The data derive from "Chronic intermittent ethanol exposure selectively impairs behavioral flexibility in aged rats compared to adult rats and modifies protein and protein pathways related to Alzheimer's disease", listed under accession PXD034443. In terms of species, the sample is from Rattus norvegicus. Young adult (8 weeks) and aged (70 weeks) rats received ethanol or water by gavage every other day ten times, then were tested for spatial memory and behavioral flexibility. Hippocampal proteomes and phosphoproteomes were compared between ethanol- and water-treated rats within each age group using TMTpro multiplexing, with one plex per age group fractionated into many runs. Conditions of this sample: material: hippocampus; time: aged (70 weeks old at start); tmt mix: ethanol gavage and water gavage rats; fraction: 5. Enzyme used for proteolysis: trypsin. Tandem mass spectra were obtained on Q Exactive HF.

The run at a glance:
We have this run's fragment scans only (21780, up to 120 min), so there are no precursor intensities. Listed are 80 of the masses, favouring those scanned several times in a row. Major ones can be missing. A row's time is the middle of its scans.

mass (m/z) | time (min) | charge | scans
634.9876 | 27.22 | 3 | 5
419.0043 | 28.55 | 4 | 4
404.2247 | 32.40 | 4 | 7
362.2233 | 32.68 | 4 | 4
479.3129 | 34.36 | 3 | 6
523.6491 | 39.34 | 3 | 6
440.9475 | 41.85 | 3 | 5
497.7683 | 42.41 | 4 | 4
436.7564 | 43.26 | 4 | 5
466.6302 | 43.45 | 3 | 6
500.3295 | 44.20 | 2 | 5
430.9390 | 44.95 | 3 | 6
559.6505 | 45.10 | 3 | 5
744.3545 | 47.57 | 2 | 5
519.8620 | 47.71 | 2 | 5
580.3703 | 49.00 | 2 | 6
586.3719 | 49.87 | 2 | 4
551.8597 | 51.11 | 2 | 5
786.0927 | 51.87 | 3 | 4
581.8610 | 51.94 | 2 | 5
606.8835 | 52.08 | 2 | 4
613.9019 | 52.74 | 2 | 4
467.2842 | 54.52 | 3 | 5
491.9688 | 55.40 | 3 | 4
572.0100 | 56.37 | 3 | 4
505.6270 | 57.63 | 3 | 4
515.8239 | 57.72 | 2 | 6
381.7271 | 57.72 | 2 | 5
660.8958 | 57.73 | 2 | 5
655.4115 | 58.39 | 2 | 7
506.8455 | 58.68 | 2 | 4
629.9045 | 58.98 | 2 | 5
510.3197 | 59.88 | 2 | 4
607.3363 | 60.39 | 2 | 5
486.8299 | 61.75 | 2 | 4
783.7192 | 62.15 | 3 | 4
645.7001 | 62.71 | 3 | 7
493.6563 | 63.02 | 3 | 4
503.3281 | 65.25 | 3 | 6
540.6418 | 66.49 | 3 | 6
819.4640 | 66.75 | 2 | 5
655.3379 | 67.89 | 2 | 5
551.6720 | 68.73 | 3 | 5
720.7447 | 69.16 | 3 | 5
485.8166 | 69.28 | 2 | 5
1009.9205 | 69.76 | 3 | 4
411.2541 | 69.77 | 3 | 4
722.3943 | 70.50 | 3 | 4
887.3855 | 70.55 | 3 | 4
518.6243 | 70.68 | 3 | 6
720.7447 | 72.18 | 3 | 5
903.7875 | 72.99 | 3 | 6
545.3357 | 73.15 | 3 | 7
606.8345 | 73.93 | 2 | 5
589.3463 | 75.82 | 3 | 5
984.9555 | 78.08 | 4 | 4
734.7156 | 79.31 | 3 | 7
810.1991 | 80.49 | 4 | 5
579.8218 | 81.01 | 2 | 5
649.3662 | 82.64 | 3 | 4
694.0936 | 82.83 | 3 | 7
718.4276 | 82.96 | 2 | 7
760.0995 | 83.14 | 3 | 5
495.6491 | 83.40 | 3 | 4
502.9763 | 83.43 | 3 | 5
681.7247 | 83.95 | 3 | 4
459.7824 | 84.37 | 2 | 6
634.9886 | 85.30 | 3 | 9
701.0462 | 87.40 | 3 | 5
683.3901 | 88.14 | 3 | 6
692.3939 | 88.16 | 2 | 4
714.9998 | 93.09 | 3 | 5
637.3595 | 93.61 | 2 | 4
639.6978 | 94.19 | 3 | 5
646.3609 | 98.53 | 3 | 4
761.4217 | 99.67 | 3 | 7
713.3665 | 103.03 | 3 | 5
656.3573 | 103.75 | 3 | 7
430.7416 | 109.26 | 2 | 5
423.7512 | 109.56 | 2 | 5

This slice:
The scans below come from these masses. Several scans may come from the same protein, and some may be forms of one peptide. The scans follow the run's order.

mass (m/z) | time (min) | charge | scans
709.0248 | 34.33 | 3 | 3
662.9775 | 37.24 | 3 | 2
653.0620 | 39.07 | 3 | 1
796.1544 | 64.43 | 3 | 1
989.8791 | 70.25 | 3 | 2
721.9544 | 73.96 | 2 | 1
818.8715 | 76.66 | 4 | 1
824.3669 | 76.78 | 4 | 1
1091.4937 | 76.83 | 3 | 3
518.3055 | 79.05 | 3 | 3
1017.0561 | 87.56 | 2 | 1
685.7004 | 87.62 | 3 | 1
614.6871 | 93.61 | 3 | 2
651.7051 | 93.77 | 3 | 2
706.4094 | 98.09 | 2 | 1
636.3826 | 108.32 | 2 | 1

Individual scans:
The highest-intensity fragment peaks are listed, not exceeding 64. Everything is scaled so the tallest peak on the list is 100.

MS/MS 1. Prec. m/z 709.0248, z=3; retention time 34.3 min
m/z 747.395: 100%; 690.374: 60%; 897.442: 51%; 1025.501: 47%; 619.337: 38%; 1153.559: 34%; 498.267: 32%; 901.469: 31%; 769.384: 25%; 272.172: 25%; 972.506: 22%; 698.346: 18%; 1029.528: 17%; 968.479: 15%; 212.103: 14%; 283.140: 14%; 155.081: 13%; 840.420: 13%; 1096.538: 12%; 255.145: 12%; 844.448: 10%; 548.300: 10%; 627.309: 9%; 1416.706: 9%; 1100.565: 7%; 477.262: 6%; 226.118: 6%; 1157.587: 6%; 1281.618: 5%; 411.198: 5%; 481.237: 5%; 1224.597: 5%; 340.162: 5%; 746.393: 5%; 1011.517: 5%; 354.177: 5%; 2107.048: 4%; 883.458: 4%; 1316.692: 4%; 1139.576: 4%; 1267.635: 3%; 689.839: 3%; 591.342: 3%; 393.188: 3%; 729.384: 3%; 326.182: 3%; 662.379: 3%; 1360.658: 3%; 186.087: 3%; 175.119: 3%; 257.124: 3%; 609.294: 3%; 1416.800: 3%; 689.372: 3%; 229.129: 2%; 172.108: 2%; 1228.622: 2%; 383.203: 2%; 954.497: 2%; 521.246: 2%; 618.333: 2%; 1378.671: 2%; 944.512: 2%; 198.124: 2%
Rank 1: [TMTpro]-GDAAAGPGAGAGAGAAAEPEPR
Certainty: firm
From: Nucleoredoxin (Nxn, A0A8I6A4C2)
Annotation: y(1)+ at 175.119 | y(2)+ at 272.172 | y(4)+ at 498.267 | y(5)+ at 627.309 | y(6)+ at 698.346 | y(7)+ at 769.384 | y(8)+ at 840.420 | y(9)+ at 897.442 | y(10)+ at 968.479 | y(11)+ at 1025.501 | y(12)+ at 1096.538 | y(13)+ at 1153.559 | y(14)+ at 1224.597 | y(15)+ at 1281.618 | y(16)+ at 1378.671 | y(16)++ at 689.839 | b(2)+ at 477.262 | b(3)+ at 548.300 | b(4)+ at 619.337 | b(5)+ at 690.374 | b(6)+ at 747.395 | b(7)+ at 844.448 | b(8)+ at 901.469 | b(9)+ at 972.506 | b(10)+ at 1029.528 | b(11)+ at 1100.565 | b(12)+ at 1157.587 | b(13)+ at 1228.622 | y(2)-NH3+ at 255.145 | y(3)-H2O+ at 383.203 | y(4)-NH3+ at 481.237 | y(5)-H2O+ at 609.294 | y(16)-H2O+ at 1360.658 | b(6)-H2O+ at 729.384 | b(8)-H2O+ at 883.458 | b(9)-H2O+ at 954.497 | b(10)-H2O+ at 1011.517 | b(12)-H2O+ at 1139.576 | b(14)-H2O+ at 1267.635 | a(4)+ at 591.342 | a(5)+ at 662.379 | a(9)+ at 944.512 | internal-GP at 155.081 | internal-GAG at 186.087 | internal-GPG at 212.103 | internal-AGP at 226.118 | internal-GAGA at 257.124 | internal-AGPG at 283.140 | internal-PGAGA at 354.177 | internal-PGAGAG at 411.198

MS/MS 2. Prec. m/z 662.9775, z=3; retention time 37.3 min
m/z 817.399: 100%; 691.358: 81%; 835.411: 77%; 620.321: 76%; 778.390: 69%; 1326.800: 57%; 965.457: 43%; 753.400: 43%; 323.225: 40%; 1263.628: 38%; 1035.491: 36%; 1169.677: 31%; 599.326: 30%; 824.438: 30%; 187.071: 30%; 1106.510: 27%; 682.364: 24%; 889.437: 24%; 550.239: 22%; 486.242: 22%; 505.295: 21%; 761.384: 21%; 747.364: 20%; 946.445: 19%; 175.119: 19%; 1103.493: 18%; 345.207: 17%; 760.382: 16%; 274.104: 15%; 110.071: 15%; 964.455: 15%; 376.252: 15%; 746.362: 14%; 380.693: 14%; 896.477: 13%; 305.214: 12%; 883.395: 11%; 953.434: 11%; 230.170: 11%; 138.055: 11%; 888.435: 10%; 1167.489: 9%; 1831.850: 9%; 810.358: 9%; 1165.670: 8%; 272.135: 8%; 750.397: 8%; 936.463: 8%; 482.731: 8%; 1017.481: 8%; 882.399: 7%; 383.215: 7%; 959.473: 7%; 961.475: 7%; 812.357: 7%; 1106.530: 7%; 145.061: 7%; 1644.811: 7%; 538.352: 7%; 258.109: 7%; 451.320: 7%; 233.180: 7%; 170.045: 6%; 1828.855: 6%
Rank 1: [TMTpro]-AEDASGEAAAM[Oxidation]LNNM[Oxidation]R
Certainty: firm
From: Solute carrier family 12 member 5 (Slc12a5, Q63633)
Annotation: y(1)+ at 175.119 | y(4)+ at 550.239 | y(6)+ at 810.358 | b(1)+ at 376.252 | b(2)+ at 505.295 | b(3)+ at 620.321 | b(4)+ at 691.358 | b(5)+ at 778.390 | b(6)+ at 835.411 | b(7)+ at 964.455 | b(8)+ at 1035.491 | b(9)+ at 1106.530 | y(4)-CH4SO+ at 486.242 | y(5)-CH4SO+ at 599.326 | y(6)-CH4SO+ at 746.362 | y(8)-CH4SO+ at 888.435 | y(9)-CH4SO+ at 959.473 | b(5)-H2O+ at 760.382 | b(6)-H2O+ at 817.399 | b(7)-H2O+ at 946.445 | b(8)-H2O+ at 1017.481 | a(5)+ at 750.397 | a(7)+ at 936.463 | internal-SG at 145.061 | internal-DA at 187.071 | internal-GEA at 258.109 | internal-DAS at 274.104 | cleaved tag at 305.214

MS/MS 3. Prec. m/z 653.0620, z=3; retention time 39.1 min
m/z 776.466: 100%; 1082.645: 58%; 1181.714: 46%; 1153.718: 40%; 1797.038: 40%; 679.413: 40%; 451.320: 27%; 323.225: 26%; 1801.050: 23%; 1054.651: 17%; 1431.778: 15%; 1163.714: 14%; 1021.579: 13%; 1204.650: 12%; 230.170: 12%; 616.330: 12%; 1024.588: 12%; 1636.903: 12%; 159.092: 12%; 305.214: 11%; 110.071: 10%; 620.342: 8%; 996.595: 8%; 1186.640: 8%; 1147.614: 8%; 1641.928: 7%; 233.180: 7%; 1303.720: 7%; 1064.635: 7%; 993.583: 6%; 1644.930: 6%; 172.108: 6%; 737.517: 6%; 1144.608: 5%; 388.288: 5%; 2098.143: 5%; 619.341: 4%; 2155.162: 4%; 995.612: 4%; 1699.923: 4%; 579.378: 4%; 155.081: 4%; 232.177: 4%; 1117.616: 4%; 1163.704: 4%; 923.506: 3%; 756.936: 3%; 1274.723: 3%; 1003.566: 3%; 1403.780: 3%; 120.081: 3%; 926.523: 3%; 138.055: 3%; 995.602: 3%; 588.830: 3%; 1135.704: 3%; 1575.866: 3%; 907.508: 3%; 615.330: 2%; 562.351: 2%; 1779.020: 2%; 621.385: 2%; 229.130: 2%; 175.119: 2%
Rank 1: [TMTpro]-K[TMTpro]SGGGSVPPMK[TMTpro]
Certainty: firm
From: SRC kinase signaling inhibitor 1 (Srcin1, A0A8I6AKG9)
Annotation: y(1)+ at 451.320 | y(3)+ at 679.413 | y(4)+ at 776.466 | b(1)+ at 737.517 | b(5)+ at 995.612 | b(6)+ at 1082.645 | b(7)+ at 1181.714 | b(6)-H2O+ at 1064.635 | b(7)-H2O+ at 1163.704 | a(6)+ at 1054.651 | a(7)+ at 1153.718 | cleaved tag at 305.214

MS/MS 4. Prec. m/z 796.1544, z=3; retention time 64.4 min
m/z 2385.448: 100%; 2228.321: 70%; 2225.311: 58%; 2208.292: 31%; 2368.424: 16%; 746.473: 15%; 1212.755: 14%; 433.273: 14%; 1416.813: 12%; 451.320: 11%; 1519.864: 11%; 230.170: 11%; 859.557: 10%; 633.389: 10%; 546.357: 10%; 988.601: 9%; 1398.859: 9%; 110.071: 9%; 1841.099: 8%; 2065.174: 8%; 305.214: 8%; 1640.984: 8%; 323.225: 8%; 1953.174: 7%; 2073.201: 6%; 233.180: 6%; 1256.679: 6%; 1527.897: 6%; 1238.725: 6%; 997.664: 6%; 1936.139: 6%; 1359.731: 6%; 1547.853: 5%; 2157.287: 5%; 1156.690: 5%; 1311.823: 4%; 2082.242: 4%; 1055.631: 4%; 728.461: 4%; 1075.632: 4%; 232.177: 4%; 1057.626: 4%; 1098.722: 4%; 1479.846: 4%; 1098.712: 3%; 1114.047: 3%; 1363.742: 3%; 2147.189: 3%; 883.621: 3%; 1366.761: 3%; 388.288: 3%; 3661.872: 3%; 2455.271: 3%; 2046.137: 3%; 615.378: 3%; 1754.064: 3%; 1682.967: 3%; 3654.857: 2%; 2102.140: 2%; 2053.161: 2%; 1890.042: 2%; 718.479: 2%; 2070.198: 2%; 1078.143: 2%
Rank 1: [TMTpro]-QISILESVNTNK[TMTpro]K[TMTpro]
Certainty: firm
From: E3 UFM1-protein ligase 1 (Ufl1, B2GV24)
Annotation: y(1)+ at 451.320 | y(2)+ at 883.621 | y(3)+ at 997.664 | y(4)+ at 1098.712 | y(5)+ at 1212.755 | y(6)+ at 1311.823 | y(7)+ at 1398.859 | y(8)+ at 1527.897 | y(9)+ at 1640.984 | y(10)+ at 1754.064 | y(11)+ at 1841.099 | b(1)+ at 433.273 | b(2)+ at 546.357 | b(3)+ at 633.389 | b(4)+ at 746.473 | b(5)+ at 859.557 | b(6)+ at 988.601 | b(7)+ at 1075.632 | b(12)+ at 1936.139 | b(3)-H2O+ at 615.378 | b(4)-H2O+ at 728.461 | b(7)-H2O+ at 1057.626 | b(8)-H2O+ at 1156.690 | a(4)+ at 718.479 | cleaved tag at 305.214

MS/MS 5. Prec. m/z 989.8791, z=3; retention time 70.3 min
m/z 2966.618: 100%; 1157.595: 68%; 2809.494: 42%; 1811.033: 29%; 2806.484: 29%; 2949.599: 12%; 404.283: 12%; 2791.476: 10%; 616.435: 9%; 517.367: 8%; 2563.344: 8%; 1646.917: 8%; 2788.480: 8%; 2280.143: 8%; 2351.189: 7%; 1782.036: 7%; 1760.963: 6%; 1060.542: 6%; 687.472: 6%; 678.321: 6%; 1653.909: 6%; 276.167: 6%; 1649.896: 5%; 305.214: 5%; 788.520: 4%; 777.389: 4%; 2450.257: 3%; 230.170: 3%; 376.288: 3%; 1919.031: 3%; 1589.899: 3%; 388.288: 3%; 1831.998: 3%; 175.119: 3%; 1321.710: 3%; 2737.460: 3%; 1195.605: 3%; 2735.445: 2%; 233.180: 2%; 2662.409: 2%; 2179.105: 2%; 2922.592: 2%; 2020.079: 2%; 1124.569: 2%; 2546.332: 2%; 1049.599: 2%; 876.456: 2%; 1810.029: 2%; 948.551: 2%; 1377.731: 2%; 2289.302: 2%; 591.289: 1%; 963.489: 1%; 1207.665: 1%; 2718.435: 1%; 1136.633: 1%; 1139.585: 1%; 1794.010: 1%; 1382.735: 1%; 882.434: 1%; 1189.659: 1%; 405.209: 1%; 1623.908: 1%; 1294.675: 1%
Rank 1: [TMTpro]-VLVATC[Carbamidomethyl]TSANGK[TMTpro]PPSVVSWETR
Certainty: firm
From: Nectin-1 (Nectin1, A6J3U6)
Annotation: y(1)+ at 175.119 | y(2)+ at 276.167 | y(3)+ at 405.209 | y(4)+ at 591.289 | y(5)+ at 678.321 | y(6)+ at 777.389 | y(7)+ at 876.456 | y(8)+ at 963.489 | y(9)+ at 1060.542 | y(10)+ at 1157.595 | y(11)+ at 1589.899 | y(12)+ at 1646.917 | y(13)+ at 1760.963 | y(14)+ at 1831.998 | y(15)+ at 1919.031 | y(16)+ at 2020.079 | b(1)+ at 404.283 | b(2)+ at 517.367 | b(3)+ at 616.435 | b(4)+ at 687.472 | b(5)+ at 788.520 | b(6)+ at 948.551 | b(7)+ at 1049.599 | b(8)+ at 1136.633 | b(9)+ at 1207.665 | b(10)+ at 1321.710 | b(12)+ at 1811.033 | y(10)-H2O+ at 1139.585 | y(21)-H2O+ at 2546.332 | b(9)-H2O+ at 1189.659 | b(12)-NH3+ at 1794.010 | a(1)+ at 376.288 | cleaved tag at 305.214

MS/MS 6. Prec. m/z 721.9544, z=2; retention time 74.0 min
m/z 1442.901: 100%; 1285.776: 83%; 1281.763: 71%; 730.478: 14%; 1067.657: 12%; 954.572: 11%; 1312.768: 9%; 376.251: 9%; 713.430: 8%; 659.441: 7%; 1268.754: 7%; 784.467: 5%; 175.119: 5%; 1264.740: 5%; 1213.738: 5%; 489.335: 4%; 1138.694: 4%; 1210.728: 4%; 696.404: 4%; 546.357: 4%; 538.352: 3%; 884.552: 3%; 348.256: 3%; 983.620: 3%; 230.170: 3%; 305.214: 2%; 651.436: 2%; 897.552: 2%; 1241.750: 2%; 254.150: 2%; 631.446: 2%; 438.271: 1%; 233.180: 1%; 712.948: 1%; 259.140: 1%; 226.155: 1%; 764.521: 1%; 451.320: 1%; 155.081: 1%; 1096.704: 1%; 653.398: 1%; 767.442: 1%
Rank 1: [TMTpro]-ALGLAPGVLATR
Certainty: firm
From: Immunity-related GTPase Q (Irgq, A0ABK0M2S5)
Annotation: y(1)+ at 175.119 | y(7)+ at 713.430 | y(8)+ at 784.467 | y(9)+ at 897.552 | y(10)+ at 954.572 | y(11)+ at 1067.657 | b(1)+ at 376.251 | b(2)+ at 489.335 | b(3)+ at 546.357 | b(4)+ at 659.441 | b(5)+ at 730.478 | b(7)+ at 884.552 | b(8)+ at 983.620 | b(9)+ at 1096.704 | y(2)-NH3+ at 259.140 | y(7)-NH3+ at 696.404 | y(8)-NH3+ at 767.442 | a(1)+ at 348.256 | a(4)+ at 631.446 | parent-H2O++ at 712.948 | parent+ at 1442.901 | internal-PGV at 254.150 | internal-PGVLA at 438.271 | cleaved tag at 305.214

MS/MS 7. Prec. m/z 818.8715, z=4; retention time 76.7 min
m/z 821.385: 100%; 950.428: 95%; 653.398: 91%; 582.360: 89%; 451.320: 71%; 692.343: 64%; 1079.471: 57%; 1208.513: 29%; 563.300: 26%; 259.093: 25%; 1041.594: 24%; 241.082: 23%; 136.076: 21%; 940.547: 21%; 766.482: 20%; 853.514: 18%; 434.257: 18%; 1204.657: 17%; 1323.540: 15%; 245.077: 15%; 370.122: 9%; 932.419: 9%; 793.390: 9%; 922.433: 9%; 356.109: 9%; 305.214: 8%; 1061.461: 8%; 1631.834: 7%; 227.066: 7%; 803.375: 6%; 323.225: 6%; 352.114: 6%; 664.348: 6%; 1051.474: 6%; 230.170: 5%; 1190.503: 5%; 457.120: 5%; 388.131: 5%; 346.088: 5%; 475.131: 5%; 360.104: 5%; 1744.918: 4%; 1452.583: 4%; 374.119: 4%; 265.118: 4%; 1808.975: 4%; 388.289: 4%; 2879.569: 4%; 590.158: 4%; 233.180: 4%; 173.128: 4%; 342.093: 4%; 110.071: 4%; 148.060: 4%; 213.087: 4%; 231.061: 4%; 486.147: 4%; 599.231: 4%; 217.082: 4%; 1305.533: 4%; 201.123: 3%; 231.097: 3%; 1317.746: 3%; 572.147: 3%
Rank 1: [TMTpro]-EEEEEEEDEDDDASLYTSSLAMK[TMTpro]
Certainty: firm
From: Phosphatase and actin regulator 1 (Phactr1, P62024)
Annotation: y(1)+ at 451.320 | y(2)+ at 582.360 | y(3)+ at 653.398 | y(4)+ at 766.482 | y(5)+ at 853.514 | y(6)+ at 940.547 | y(7)+ at 1041.594 | y(8)+ at 1204.657 | y(9)+ at 1317.746 | b(1)+ at 434.257 | b(2)+ at 563.300 | b(3)+ at 692.343 | b(4)+ at 821.385 | b(5)+ at 950.428 | b(6)+ at 1079.471 | b(7)+ at 1208.513 | b(8)+ at 1323.540 | b(9)+ at 1452.583 | b(4)-H2O+ at 803.375 | b(5)-H2O+ at 932.419 | b(6)-H2O+ at 1061.461 | b(7)-H2O+ at 1190.503 | b(8)-H2O+ at 1305.533 | a(3)+ at 664.348 | a(4)+ at 793.390 | a(5)+ at 922.433 | a(6)+ at 1051.474 | internal-SL-CO at 173.128 | internal-SL at 201.123 | internal-ED-CO at 217.082 | internal-ED-H2O at 227.066 | internal-DD at 231.061 | internal-EE-CO at 231.097 | internal-EE-H2O at 241.082 | internal-ED at 245.077 | internal-EE at 259.093 | internal-YT at 265.118 | internal-DED-H2O at 342.093 | internal-DDD at 346.088 | internal-EED-H2O at 356.109 | internal-DED at 360.104 | internal-EED at 374.119 | internal-DEDD at 475.131 | imm. Y at 136.076 | cleaved tag at 305.214

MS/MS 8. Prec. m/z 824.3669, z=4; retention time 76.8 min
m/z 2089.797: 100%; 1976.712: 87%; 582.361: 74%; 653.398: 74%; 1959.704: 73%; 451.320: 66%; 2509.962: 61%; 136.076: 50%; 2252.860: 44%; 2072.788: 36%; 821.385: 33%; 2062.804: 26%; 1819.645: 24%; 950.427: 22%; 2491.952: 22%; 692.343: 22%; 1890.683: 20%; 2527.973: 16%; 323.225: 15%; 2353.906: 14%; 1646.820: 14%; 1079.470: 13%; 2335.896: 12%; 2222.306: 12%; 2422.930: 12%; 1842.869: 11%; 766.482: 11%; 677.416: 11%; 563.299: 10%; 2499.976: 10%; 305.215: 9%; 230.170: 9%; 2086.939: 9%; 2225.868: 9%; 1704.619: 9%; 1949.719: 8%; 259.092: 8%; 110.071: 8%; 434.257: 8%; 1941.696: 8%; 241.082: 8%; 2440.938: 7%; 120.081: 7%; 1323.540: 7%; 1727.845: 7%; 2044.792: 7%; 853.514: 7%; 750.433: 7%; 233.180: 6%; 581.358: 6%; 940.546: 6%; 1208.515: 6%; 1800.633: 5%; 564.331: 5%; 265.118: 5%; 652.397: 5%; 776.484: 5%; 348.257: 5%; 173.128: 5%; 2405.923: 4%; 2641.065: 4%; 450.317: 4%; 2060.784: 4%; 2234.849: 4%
Compared with scan 7, the neutral mass is about 21.98 Da heavier. Recurring here: scan 7's b(7)+, b(8)+, y(1)+, y(2)+, y(3)+, y(4)+, y(5)+ and y(6)+.
Rank 1: [TMTpro]-EEEEEEEDEDDDASLYTSSLAMK[TMTpro] with a sodium ion in place of a proton (+21.982 Da) (unlocalised)
Certainty: good
From: Phosphatase and actin regulator 1 (Phactr1, P62024)
Annotation: y(1)+ at 451.320 | y(2)+ at 582.361 | y(3)+ at 653.398 | y(4)+ at 766.482 | y(5)+ at 853.514 | y(6)+ at 940.546 | y(13)+ at 1727.845 | y(14)+ at 1842.869 | y(16)+ at 2086.939 | b(1)+ at 434.257 | b(2)+ at 563.299 | b(3)+ at 692.343 | b(4)+ at 821.385 | b(5)+ at 950.427 | b(6)+ at 1079.470 | b(7)+ at 1208.515 | b(8)+ at 1323.540 | b(11)+ at 1704.619 | b(12)+ at 1819.645 | b(13)+ at 1890.683 | b(14)-H2O+ at 1959.704 | b(15)-H2O+ at 2072.788 | internal-EE-H2O at 241.082 | internal-EE at 259.092 | internal-YT at 265.118 | imm. Y at 136.076 | cleaved tag at 305.215

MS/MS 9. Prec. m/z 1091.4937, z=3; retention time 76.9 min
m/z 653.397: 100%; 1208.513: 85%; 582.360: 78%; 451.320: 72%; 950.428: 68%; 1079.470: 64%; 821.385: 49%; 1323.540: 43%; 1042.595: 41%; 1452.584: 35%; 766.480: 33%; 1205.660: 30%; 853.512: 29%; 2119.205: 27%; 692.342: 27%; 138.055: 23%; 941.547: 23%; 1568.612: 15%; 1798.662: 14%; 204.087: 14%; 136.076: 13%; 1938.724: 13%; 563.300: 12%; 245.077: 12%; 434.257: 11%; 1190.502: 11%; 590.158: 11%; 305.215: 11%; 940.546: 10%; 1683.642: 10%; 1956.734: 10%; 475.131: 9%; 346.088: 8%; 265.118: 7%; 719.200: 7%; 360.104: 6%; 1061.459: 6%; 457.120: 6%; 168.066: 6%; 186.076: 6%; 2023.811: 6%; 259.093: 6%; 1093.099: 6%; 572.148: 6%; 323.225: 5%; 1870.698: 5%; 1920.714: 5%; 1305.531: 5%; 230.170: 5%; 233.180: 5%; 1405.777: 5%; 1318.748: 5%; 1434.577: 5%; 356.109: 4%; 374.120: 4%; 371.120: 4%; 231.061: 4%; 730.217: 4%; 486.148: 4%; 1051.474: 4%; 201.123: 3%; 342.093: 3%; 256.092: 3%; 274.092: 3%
The same neutral mass as scan 7, at another charge and at about the same time. Recurring here: that scan's b(8)+, b(9)+, y(1)+, y(2)+, y(3)+, y(4)+, y(5)+ and y(6)+.
Rank 1: [TMTpro]-EEEEEEEDEDDDASLYTSSLAMK[TMTpro]
Certainty: firm
From: Phosphatase and actin regulator 1 (Phactr1, P62024)
Annotation: y(1)+ at 451.320 | y(2)+ at 582.360 | y(3)+ at 653.397 | y(4)+ at 766.480 | y(5)+ at 853.512 | y(6)+ at 940.546 | b(1)+ at 434.257 | b(2)+ at 563.300 | b(3)+ at 692.342 | b(4)+ at 821.385 | b(5)+ at 950.428 | b(6)+ at 1079.470 | b(7)+ at 1208.513 | b(8)+ at 1323.540 | b(9)+ at 1452.584 | b(6)-H2O+ at 1061.459 | b(7)-H2O+ at 1190.502 | b(8)-H2O+ at 1305.531 | b(9)-H2O+ at 1434.577 | a(6)+ at 1051.474 | internal-SL at 201.123 | internal-DD at 231.061 | internal-ED at 245.077 | internal-EE at 259.093 | internal-YT at 265.118 | internal-DED-H2O at 342.093 | internal-DDD at 346.088 | internal-EED-H2O at 356.109 | internal-DED at 360.104 | internal-EED at 374.120 | internal-DEDD at 475.131 | imm. Y at 136.076 | cleaved tag at 305.215

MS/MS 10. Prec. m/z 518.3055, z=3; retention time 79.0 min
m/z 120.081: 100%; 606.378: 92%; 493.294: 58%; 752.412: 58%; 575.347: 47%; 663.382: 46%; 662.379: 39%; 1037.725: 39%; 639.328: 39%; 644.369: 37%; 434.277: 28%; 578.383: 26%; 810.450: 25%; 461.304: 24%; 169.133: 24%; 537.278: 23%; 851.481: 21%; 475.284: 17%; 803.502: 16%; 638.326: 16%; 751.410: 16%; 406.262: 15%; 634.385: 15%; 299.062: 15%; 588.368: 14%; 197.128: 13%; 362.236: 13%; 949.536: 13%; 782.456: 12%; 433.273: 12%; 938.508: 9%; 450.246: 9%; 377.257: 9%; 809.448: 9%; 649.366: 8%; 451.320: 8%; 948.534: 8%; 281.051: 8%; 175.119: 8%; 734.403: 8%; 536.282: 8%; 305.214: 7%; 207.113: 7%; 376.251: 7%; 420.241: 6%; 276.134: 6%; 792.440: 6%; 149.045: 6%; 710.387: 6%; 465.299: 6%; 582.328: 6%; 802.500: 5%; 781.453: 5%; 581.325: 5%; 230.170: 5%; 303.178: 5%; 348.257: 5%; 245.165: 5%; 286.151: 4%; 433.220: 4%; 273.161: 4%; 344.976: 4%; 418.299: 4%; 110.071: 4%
Rank 1: [TMTpro]-TSIPVLTSFGAR
Certainty: firm
From: SRC kinase signaling inhibitor 1 (Srcin1, A0A8I6AKG9)
Annotation: y(1)+ at 175.119 | y(3)+ at 303.178 | y(4)+ at 450.246 | y(5)+ at 537.278 | y(6)+ at 638.326 | y(7)+ at 751.410 | b(1)+ at 406.262 | b(2)+ at 493.294 | b(3)+ at 606.378 | b(5)+ at 802.500 | y(3)-NH3+ at 286.151 | y(4)-NH3+ at 433.220 | b(2)-H2O+ at 475.284 | b(3)-H2O+ at 588.368 | a(2)+ at 465.299 | a(3)+ at 578.383 | internal-FGA at 276.134 | imm. F at 120.081 | cleaved tag at 305.214

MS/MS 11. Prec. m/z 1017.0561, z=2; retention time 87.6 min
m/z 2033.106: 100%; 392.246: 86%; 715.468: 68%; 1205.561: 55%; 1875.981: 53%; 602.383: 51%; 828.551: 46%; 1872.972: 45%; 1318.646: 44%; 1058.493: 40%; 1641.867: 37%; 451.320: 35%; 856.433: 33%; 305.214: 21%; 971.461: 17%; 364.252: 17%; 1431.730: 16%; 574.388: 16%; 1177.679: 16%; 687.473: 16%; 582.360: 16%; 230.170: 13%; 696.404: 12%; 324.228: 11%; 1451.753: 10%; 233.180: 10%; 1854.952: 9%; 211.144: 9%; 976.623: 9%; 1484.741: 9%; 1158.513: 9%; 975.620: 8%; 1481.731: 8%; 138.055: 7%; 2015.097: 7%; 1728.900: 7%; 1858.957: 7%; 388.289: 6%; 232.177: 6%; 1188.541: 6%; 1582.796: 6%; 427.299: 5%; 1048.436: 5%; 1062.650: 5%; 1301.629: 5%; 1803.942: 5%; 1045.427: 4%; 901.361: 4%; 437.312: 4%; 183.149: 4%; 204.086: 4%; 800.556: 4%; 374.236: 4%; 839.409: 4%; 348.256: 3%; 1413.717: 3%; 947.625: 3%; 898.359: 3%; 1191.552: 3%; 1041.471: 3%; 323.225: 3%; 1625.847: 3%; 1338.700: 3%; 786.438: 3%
Rank 1: [TMTpro]-SPLIIFSDC[Carbamidomethyl]NMK[TMTpro]
Certainty: firm
From: 4-trimethylaminobutyraldehyde dehydrogenase (Aldh9a1, Q9JLJ3)
Annotation: y(1)+ at 451.320 | y(2)+ at 582.360 | y(3)+ at 696.404 | y(4)+ at 856.433 | y(5)+ at 971.461 | y(6)+ at 1058.493 | y(7)+ at 1205.561 | y(8)+ at 1318.646 | y(9)+ at 1431.730 | y(11)+ at 1641.867 | b(1)+ at 392.246 | b(3)+ at 602.383 | b(4)+ at 715.468 | b(5)+ at 828.551 | b(6)+ at 975.620 | b(7)+ at 1062.650 | b(8)+ at 1177.679 | b(10)+ at 1451.753 | b(11)+ at 1582.796 | y(4)-NH3+ at 839.409 | y(6)-NH3+ at 1041.471 | y(7)-NH3+ at 1188.541 | y(8)-NH3+ at 1301.629 | y(9)-H2O+ at 1413.717 | a(1)+ at 364.252 | a(3)+ at 574.388 | a(4)+ at 687.473 | a(5)+ at 800.556 | a(6)+ at 947.625 | parent+ at 2033.106 | internal-PL-CO at 183.149 | internal-PL at 211.144 | internal-PLI at 324.228 | internal-PLII at 437.312 | cleaved tag at 305.214 | b(6)+ iso1 at 976.623

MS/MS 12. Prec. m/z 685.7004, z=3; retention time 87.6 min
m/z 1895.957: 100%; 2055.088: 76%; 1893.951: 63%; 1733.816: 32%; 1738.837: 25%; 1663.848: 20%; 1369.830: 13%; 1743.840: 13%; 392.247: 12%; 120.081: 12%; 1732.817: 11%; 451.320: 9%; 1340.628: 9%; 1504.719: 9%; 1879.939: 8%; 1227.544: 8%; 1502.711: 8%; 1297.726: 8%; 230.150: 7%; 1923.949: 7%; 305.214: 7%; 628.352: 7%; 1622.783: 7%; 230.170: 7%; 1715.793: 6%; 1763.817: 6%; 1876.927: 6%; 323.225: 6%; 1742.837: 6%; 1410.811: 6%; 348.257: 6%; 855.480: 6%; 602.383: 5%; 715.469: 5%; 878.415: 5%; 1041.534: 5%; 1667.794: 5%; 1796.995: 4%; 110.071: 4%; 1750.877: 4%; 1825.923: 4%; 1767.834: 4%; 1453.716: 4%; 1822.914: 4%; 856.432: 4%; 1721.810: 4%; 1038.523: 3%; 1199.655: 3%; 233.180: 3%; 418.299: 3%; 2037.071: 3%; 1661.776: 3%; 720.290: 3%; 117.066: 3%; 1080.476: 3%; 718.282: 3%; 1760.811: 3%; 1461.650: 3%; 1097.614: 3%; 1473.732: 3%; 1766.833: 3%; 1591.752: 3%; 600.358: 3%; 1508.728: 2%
Relative to scan 11, the neutral mass is about 21.98 Da heavier. Shared peaks include that scan's b(1)+, b(3)+, b(4)+, y(1)+ and y(4)+. Moved by the same mass: that scan's b(8)+ to 1199.655, b(10)+ to 1473.732, y(6)+ to 1080.476, y(7)+ to 1227.544, y(8)+ to 1340.628.
Rank 1: [TMTpro]-SPLIIFSDC[Carbamidomethyl]NMK[TMTpro] plus a sodium ion in place of a proton (+21.982 Da), site not determined
Certainty: good
From: 4-trimethylaminobutyraldehyde dehydrogenase (Aldh9a1, Q9JLJ3)
Annotation: y(1)+ at 451.320 | y(4)+ at 856.432 | y(6)+ at 1080.476 | y(7)+ at 1227.544 | y(8)+ at 1340.628 | y(9)+ at 1453.716 | y(11)+ at 1663.848 | b(1)+ at 392.247 | b(3)+ at 602.383 | b(4)+ at 715.469 | b(8)+ at 1199.655 | b(10)+ at 1473.732 | parent+ at 2055.088 | imm. F at 120.081 | cleaved tag at 305.214

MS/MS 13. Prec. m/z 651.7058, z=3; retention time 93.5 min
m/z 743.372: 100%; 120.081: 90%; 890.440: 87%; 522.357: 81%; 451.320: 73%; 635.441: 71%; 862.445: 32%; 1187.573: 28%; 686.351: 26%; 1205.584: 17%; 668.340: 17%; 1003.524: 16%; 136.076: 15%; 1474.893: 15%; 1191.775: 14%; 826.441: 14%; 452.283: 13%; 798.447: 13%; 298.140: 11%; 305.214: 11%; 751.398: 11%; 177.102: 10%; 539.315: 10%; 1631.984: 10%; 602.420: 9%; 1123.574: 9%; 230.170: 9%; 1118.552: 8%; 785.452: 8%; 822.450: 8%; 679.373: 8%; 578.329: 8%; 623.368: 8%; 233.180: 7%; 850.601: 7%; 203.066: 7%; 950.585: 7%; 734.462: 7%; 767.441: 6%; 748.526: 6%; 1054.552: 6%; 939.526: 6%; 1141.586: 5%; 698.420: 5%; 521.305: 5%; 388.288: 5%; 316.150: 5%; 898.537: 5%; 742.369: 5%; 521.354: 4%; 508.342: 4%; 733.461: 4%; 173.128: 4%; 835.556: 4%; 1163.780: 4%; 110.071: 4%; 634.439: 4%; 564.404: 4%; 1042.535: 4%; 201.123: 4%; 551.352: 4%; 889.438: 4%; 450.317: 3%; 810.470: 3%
Rank 1: [TMTpro]-FSM[Oxidation]GFIDSIIAK[TMTpro]
Certainty: firm
From: ATP-binding cassette sub-family D member 3 (Abcd3, P16970)
Annotation: y(1)+ at 451.320 | y(2)+ at 522.357 | y(3)+ at 635.441 | y(4)+ at 748.526 | y(5)+ at 835.556 | y(6)+ at 950.585 | b(1)+ at 452.283 | b(2)+ at 539.315 | b(3)+ at 686.351 | b(4)+ at 743.372 | b(5)+ at 890.440 | b(6)+ at 1003.524 | b(7)+ at 1118.552 | b(8)+ at 1205.584 | b(2)-H2O+ at 521.305 | b(3)-H2O+ at 668.340 | b(4)-CH4SO+ at 679.373 | b(5)-CH4SO+ at 826.441 | b(6)-CH4SO+ at 939.526 | b(7)-CH4SO+ at 1054.552 | b(8)-CH4SO+ at 1141.586 | b(8)-H2O+ at 1187.573 | a(5)+ at 862.445 | internal-SI-CO at 173.128 | internal-SI at 201.123 | internal-DS at 203.066 | internal-IDS-H2O at 298.140 | internal-IDS at 316.150 | imm. F at 120.081 | cleaved tag at 305.214

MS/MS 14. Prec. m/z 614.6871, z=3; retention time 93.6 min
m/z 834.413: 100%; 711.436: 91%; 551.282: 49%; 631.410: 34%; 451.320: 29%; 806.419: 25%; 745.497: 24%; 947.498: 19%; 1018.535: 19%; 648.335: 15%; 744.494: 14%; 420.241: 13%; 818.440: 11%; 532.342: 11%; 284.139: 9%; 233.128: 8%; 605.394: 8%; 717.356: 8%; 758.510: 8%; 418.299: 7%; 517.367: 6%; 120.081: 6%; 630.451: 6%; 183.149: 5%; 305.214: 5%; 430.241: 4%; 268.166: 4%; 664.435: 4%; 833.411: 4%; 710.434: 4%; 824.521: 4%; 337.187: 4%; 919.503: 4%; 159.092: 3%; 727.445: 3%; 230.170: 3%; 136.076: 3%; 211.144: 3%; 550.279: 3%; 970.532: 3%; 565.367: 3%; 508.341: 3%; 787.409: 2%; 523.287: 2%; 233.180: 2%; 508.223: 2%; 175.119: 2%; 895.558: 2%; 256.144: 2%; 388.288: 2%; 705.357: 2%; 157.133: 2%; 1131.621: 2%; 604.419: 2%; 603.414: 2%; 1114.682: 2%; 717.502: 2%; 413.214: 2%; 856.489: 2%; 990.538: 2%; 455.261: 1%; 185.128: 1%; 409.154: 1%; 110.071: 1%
Rank 1: [TMTpro]-DMPWLALPYK[TMTpro]
Certainty: firm
From: Nucleoredoxin (Nxn, A0A8I6A4C2)
Annotation: y(1)+ at 451.320 | y(3)+ at 711.436 | y(4)+ at 824.521 | y(5)+ at 895.558 | b(1)+ at 420.241 | b(2)+ at 551.282 | b(3)+ at 648.335 | b(4)+ at 834.413 | b(5)+ at 947.498 | b(6)+ at 1018.535 | b(7)+ at 1131.621 | a(2)+ at 523.287 | a(4)+ at 806.419 | a(5)+ at 919.503 | a(6)+ at 990.538 | internal-LA-CO at 157.133 | internal-LP-CO at 183.149 | internal-LA at 185.128 | internal-LP at 211.144 | internal-PW-CO at 256.144 | internal-PW at 284.139 | imm. Y at 136.076 | imm. W at 159.092 | cleaved tag at 305.214

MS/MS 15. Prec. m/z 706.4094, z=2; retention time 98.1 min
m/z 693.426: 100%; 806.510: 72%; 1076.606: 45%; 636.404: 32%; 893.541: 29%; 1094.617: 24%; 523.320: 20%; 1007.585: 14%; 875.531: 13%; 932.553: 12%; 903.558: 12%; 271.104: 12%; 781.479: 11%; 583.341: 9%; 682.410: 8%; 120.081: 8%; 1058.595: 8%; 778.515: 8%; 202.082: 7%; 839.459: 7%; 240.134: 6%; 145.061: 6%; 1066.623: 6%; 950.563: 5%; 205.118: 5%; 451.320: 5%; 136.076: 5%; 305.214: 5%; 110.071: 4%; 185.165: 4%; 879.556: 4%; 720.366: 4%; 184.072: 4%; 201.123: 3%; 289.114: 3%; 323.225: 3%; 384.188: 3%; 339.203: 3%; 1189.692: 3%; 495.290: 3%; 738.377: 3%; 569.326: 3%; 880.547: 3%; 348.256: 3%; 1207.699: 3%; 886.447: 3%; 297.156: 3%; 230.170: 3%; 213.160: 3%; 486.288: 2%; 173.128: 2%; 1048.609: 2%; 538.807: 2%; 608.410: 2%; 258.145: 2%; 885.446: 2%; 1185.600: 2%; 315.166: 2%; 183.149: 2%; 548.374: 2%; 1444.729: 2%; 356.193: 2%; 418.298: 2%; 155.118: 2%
Rank 1: [TMTpro]-FALGLSGGSLVS
Certainty: firm
From: 6-phosphogluconolactonase (Pgls, P85971)
Annotation: y(2)+ at 205.118 | b(2)+ at 523.320 | b(3)+ at 636.404 | b(4)+ at 693.426 | b(5)+ at 806.510 | b(6)+ at 893.541 | b(7)+ at 950.563 | b(8)+ at 1007.585 | b(9)+ at 1094.617 | b(10)+ at 1207.699 | b(6)-H2O+ at 875.531 | b(7)-H2O+ at 932.553 | b(9)-H2O+ at 1076.606 | b(10)-H2O+ at 1189.692 | a(3)+ at 608.410 | a(5)+ at 778.515 | a(9)+ at 1066.623 | internal-SG at 145.061 | internal-LS-CO at 173.128 | internal-SGG-H2O at 184.072 | internal-LV-CO at 185.165 | internal-LS at 201.123 | internal-SGG at 202.082 | internal-LV at 213.160 | internal-GLS-H2O at 240.134 | internal-GLS at 258.145 | internal-SGGS at 289.114 | internal-GLSG at 315.166 | imm. F at 120.081 | cleaved tag at 305.214

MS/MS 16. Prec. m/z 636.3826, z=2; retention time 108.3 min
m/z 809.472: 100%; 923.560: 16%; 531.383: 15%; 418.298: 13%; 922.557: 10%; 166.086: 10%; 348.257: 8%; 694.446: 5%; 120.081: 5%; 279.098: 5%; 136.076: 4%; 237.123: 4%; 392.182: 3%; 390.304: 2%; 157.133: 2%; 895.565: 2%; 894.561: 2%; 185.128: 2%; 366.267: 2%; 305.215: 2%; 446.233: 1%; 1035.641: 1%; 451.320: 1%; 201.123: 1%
Rank 1: [TMTpro]-ILYDILAF
Certainty: firm
From: DnaJ homolog subfamily C member 10 (Dnajc10, Q498R3)
Annotation: y(1)+ at 166.086 | y(2)+ at 237.123 | b(1)+ at 418.298 | b(2)+ at 531.383 | b(3)+ at 694.446 | b(4)+ at 809.472 | b(5)+ at 922.557 | b(6)+ at 1035.641 | a(1)+ at 390.304 | a(5)+ at 894.561 | internal-LA-CO at 157.133 | internal-LA at 185.128 | internal-YD at 279.098 | internal-LYD at 392.182 | imm. F at 120.081 | imm. Y at 136.076 | cleaved tag at 305.215 | a(5)+ iso1 at 895.565

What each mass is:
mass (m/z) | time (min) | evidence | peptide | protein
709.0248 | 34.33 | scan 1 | [TMTpro]-GDAAAGPGAGAGAGAAAEPEPR | Nxn
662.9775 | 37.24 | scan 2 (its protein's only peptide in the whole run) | [TMTpro]-AEDASGEAAAM[Oxidation]LNNM[Oxidation]R | Slc12a5 (rests on one peptide)
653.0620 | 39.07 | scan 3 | [TMTpro]-K[TMTpro]SGGGSVPPMK[TMTpro] | Srcin1
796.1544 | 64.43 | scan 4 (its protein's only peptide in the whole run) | [TMTpro]-QISILESVNTNK[TMTpro]K[TMTpro] | Ufl1 (rests on one peptide)
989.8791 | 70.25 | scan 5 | [TMTpro]-VLVATC[Carbamidomethyl]TSANGK[TMTpro]PPSVVSWETR | Nectin1
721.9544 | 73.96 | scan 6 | [TMTpro]-ALGLAPGVLATR | Irgq
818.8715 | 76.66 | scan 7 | [TMTpro]-EEEEEEEDEDDDASLYTSSLAMK[TMTpro] | Phactr1
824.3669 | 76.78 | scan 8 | [TMTpro]-EEEEEEEDEDDDASLYTSSLAMK[TMTpro] and a sodium ion in place of a proton (+21.982 Da), position not fixed by the fragments | Phactr1
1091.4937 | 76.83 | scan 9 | [TMTpro]-EEEEEEEDEDDDASLYTSSLAMK[TMTpro] | Phactr1
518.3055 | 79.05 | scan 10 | [TMTpro]-TSIPVLTSFGAR | Srcin1
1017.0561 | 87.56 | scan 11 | [TMTpro]-SPLIIFSDC[Carbamidomethyl]NMK[TMTpro] | Aldh9a1
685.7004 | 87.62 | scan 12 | [TMTpro]-SPLIIFSDC[Carbamidomethyl]NMK[TMTpro], carrying a sodium ion in place of a proton (+21.982 Da) at an undetermined site | Aldh9a1
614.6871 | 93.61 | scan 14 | [TMTpro]-DMPWLALPYK[TMTpro] | Nxn
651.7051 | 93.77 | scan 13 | [TMTpro]-FSM[Oxidation]GFIDSIIAK[TMTpro] | Abcd3
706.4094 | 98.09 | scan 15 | [TMTpro]-FALGLSGGSLVS | Pgls
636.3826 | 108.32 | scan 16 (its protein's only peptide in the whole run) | [TMTpro]-ILYDILAF | Dnajc10 (rests on one peptide)

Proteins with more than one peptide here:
- Scans 1 and 14: 2 peptides of Nucleoredoxin (Nxn, A0A8I6A4C2). These scans cover residues 62-83 and 106-115 of its 435 residues.
- Scans 3 and 10: 2 peptides of SRC kinase signaling inhibitor 1 (Srcin1, A0A8I6AKG9). These scans cover residues 1198-1208 and 1274-1285 of its 1291 residues.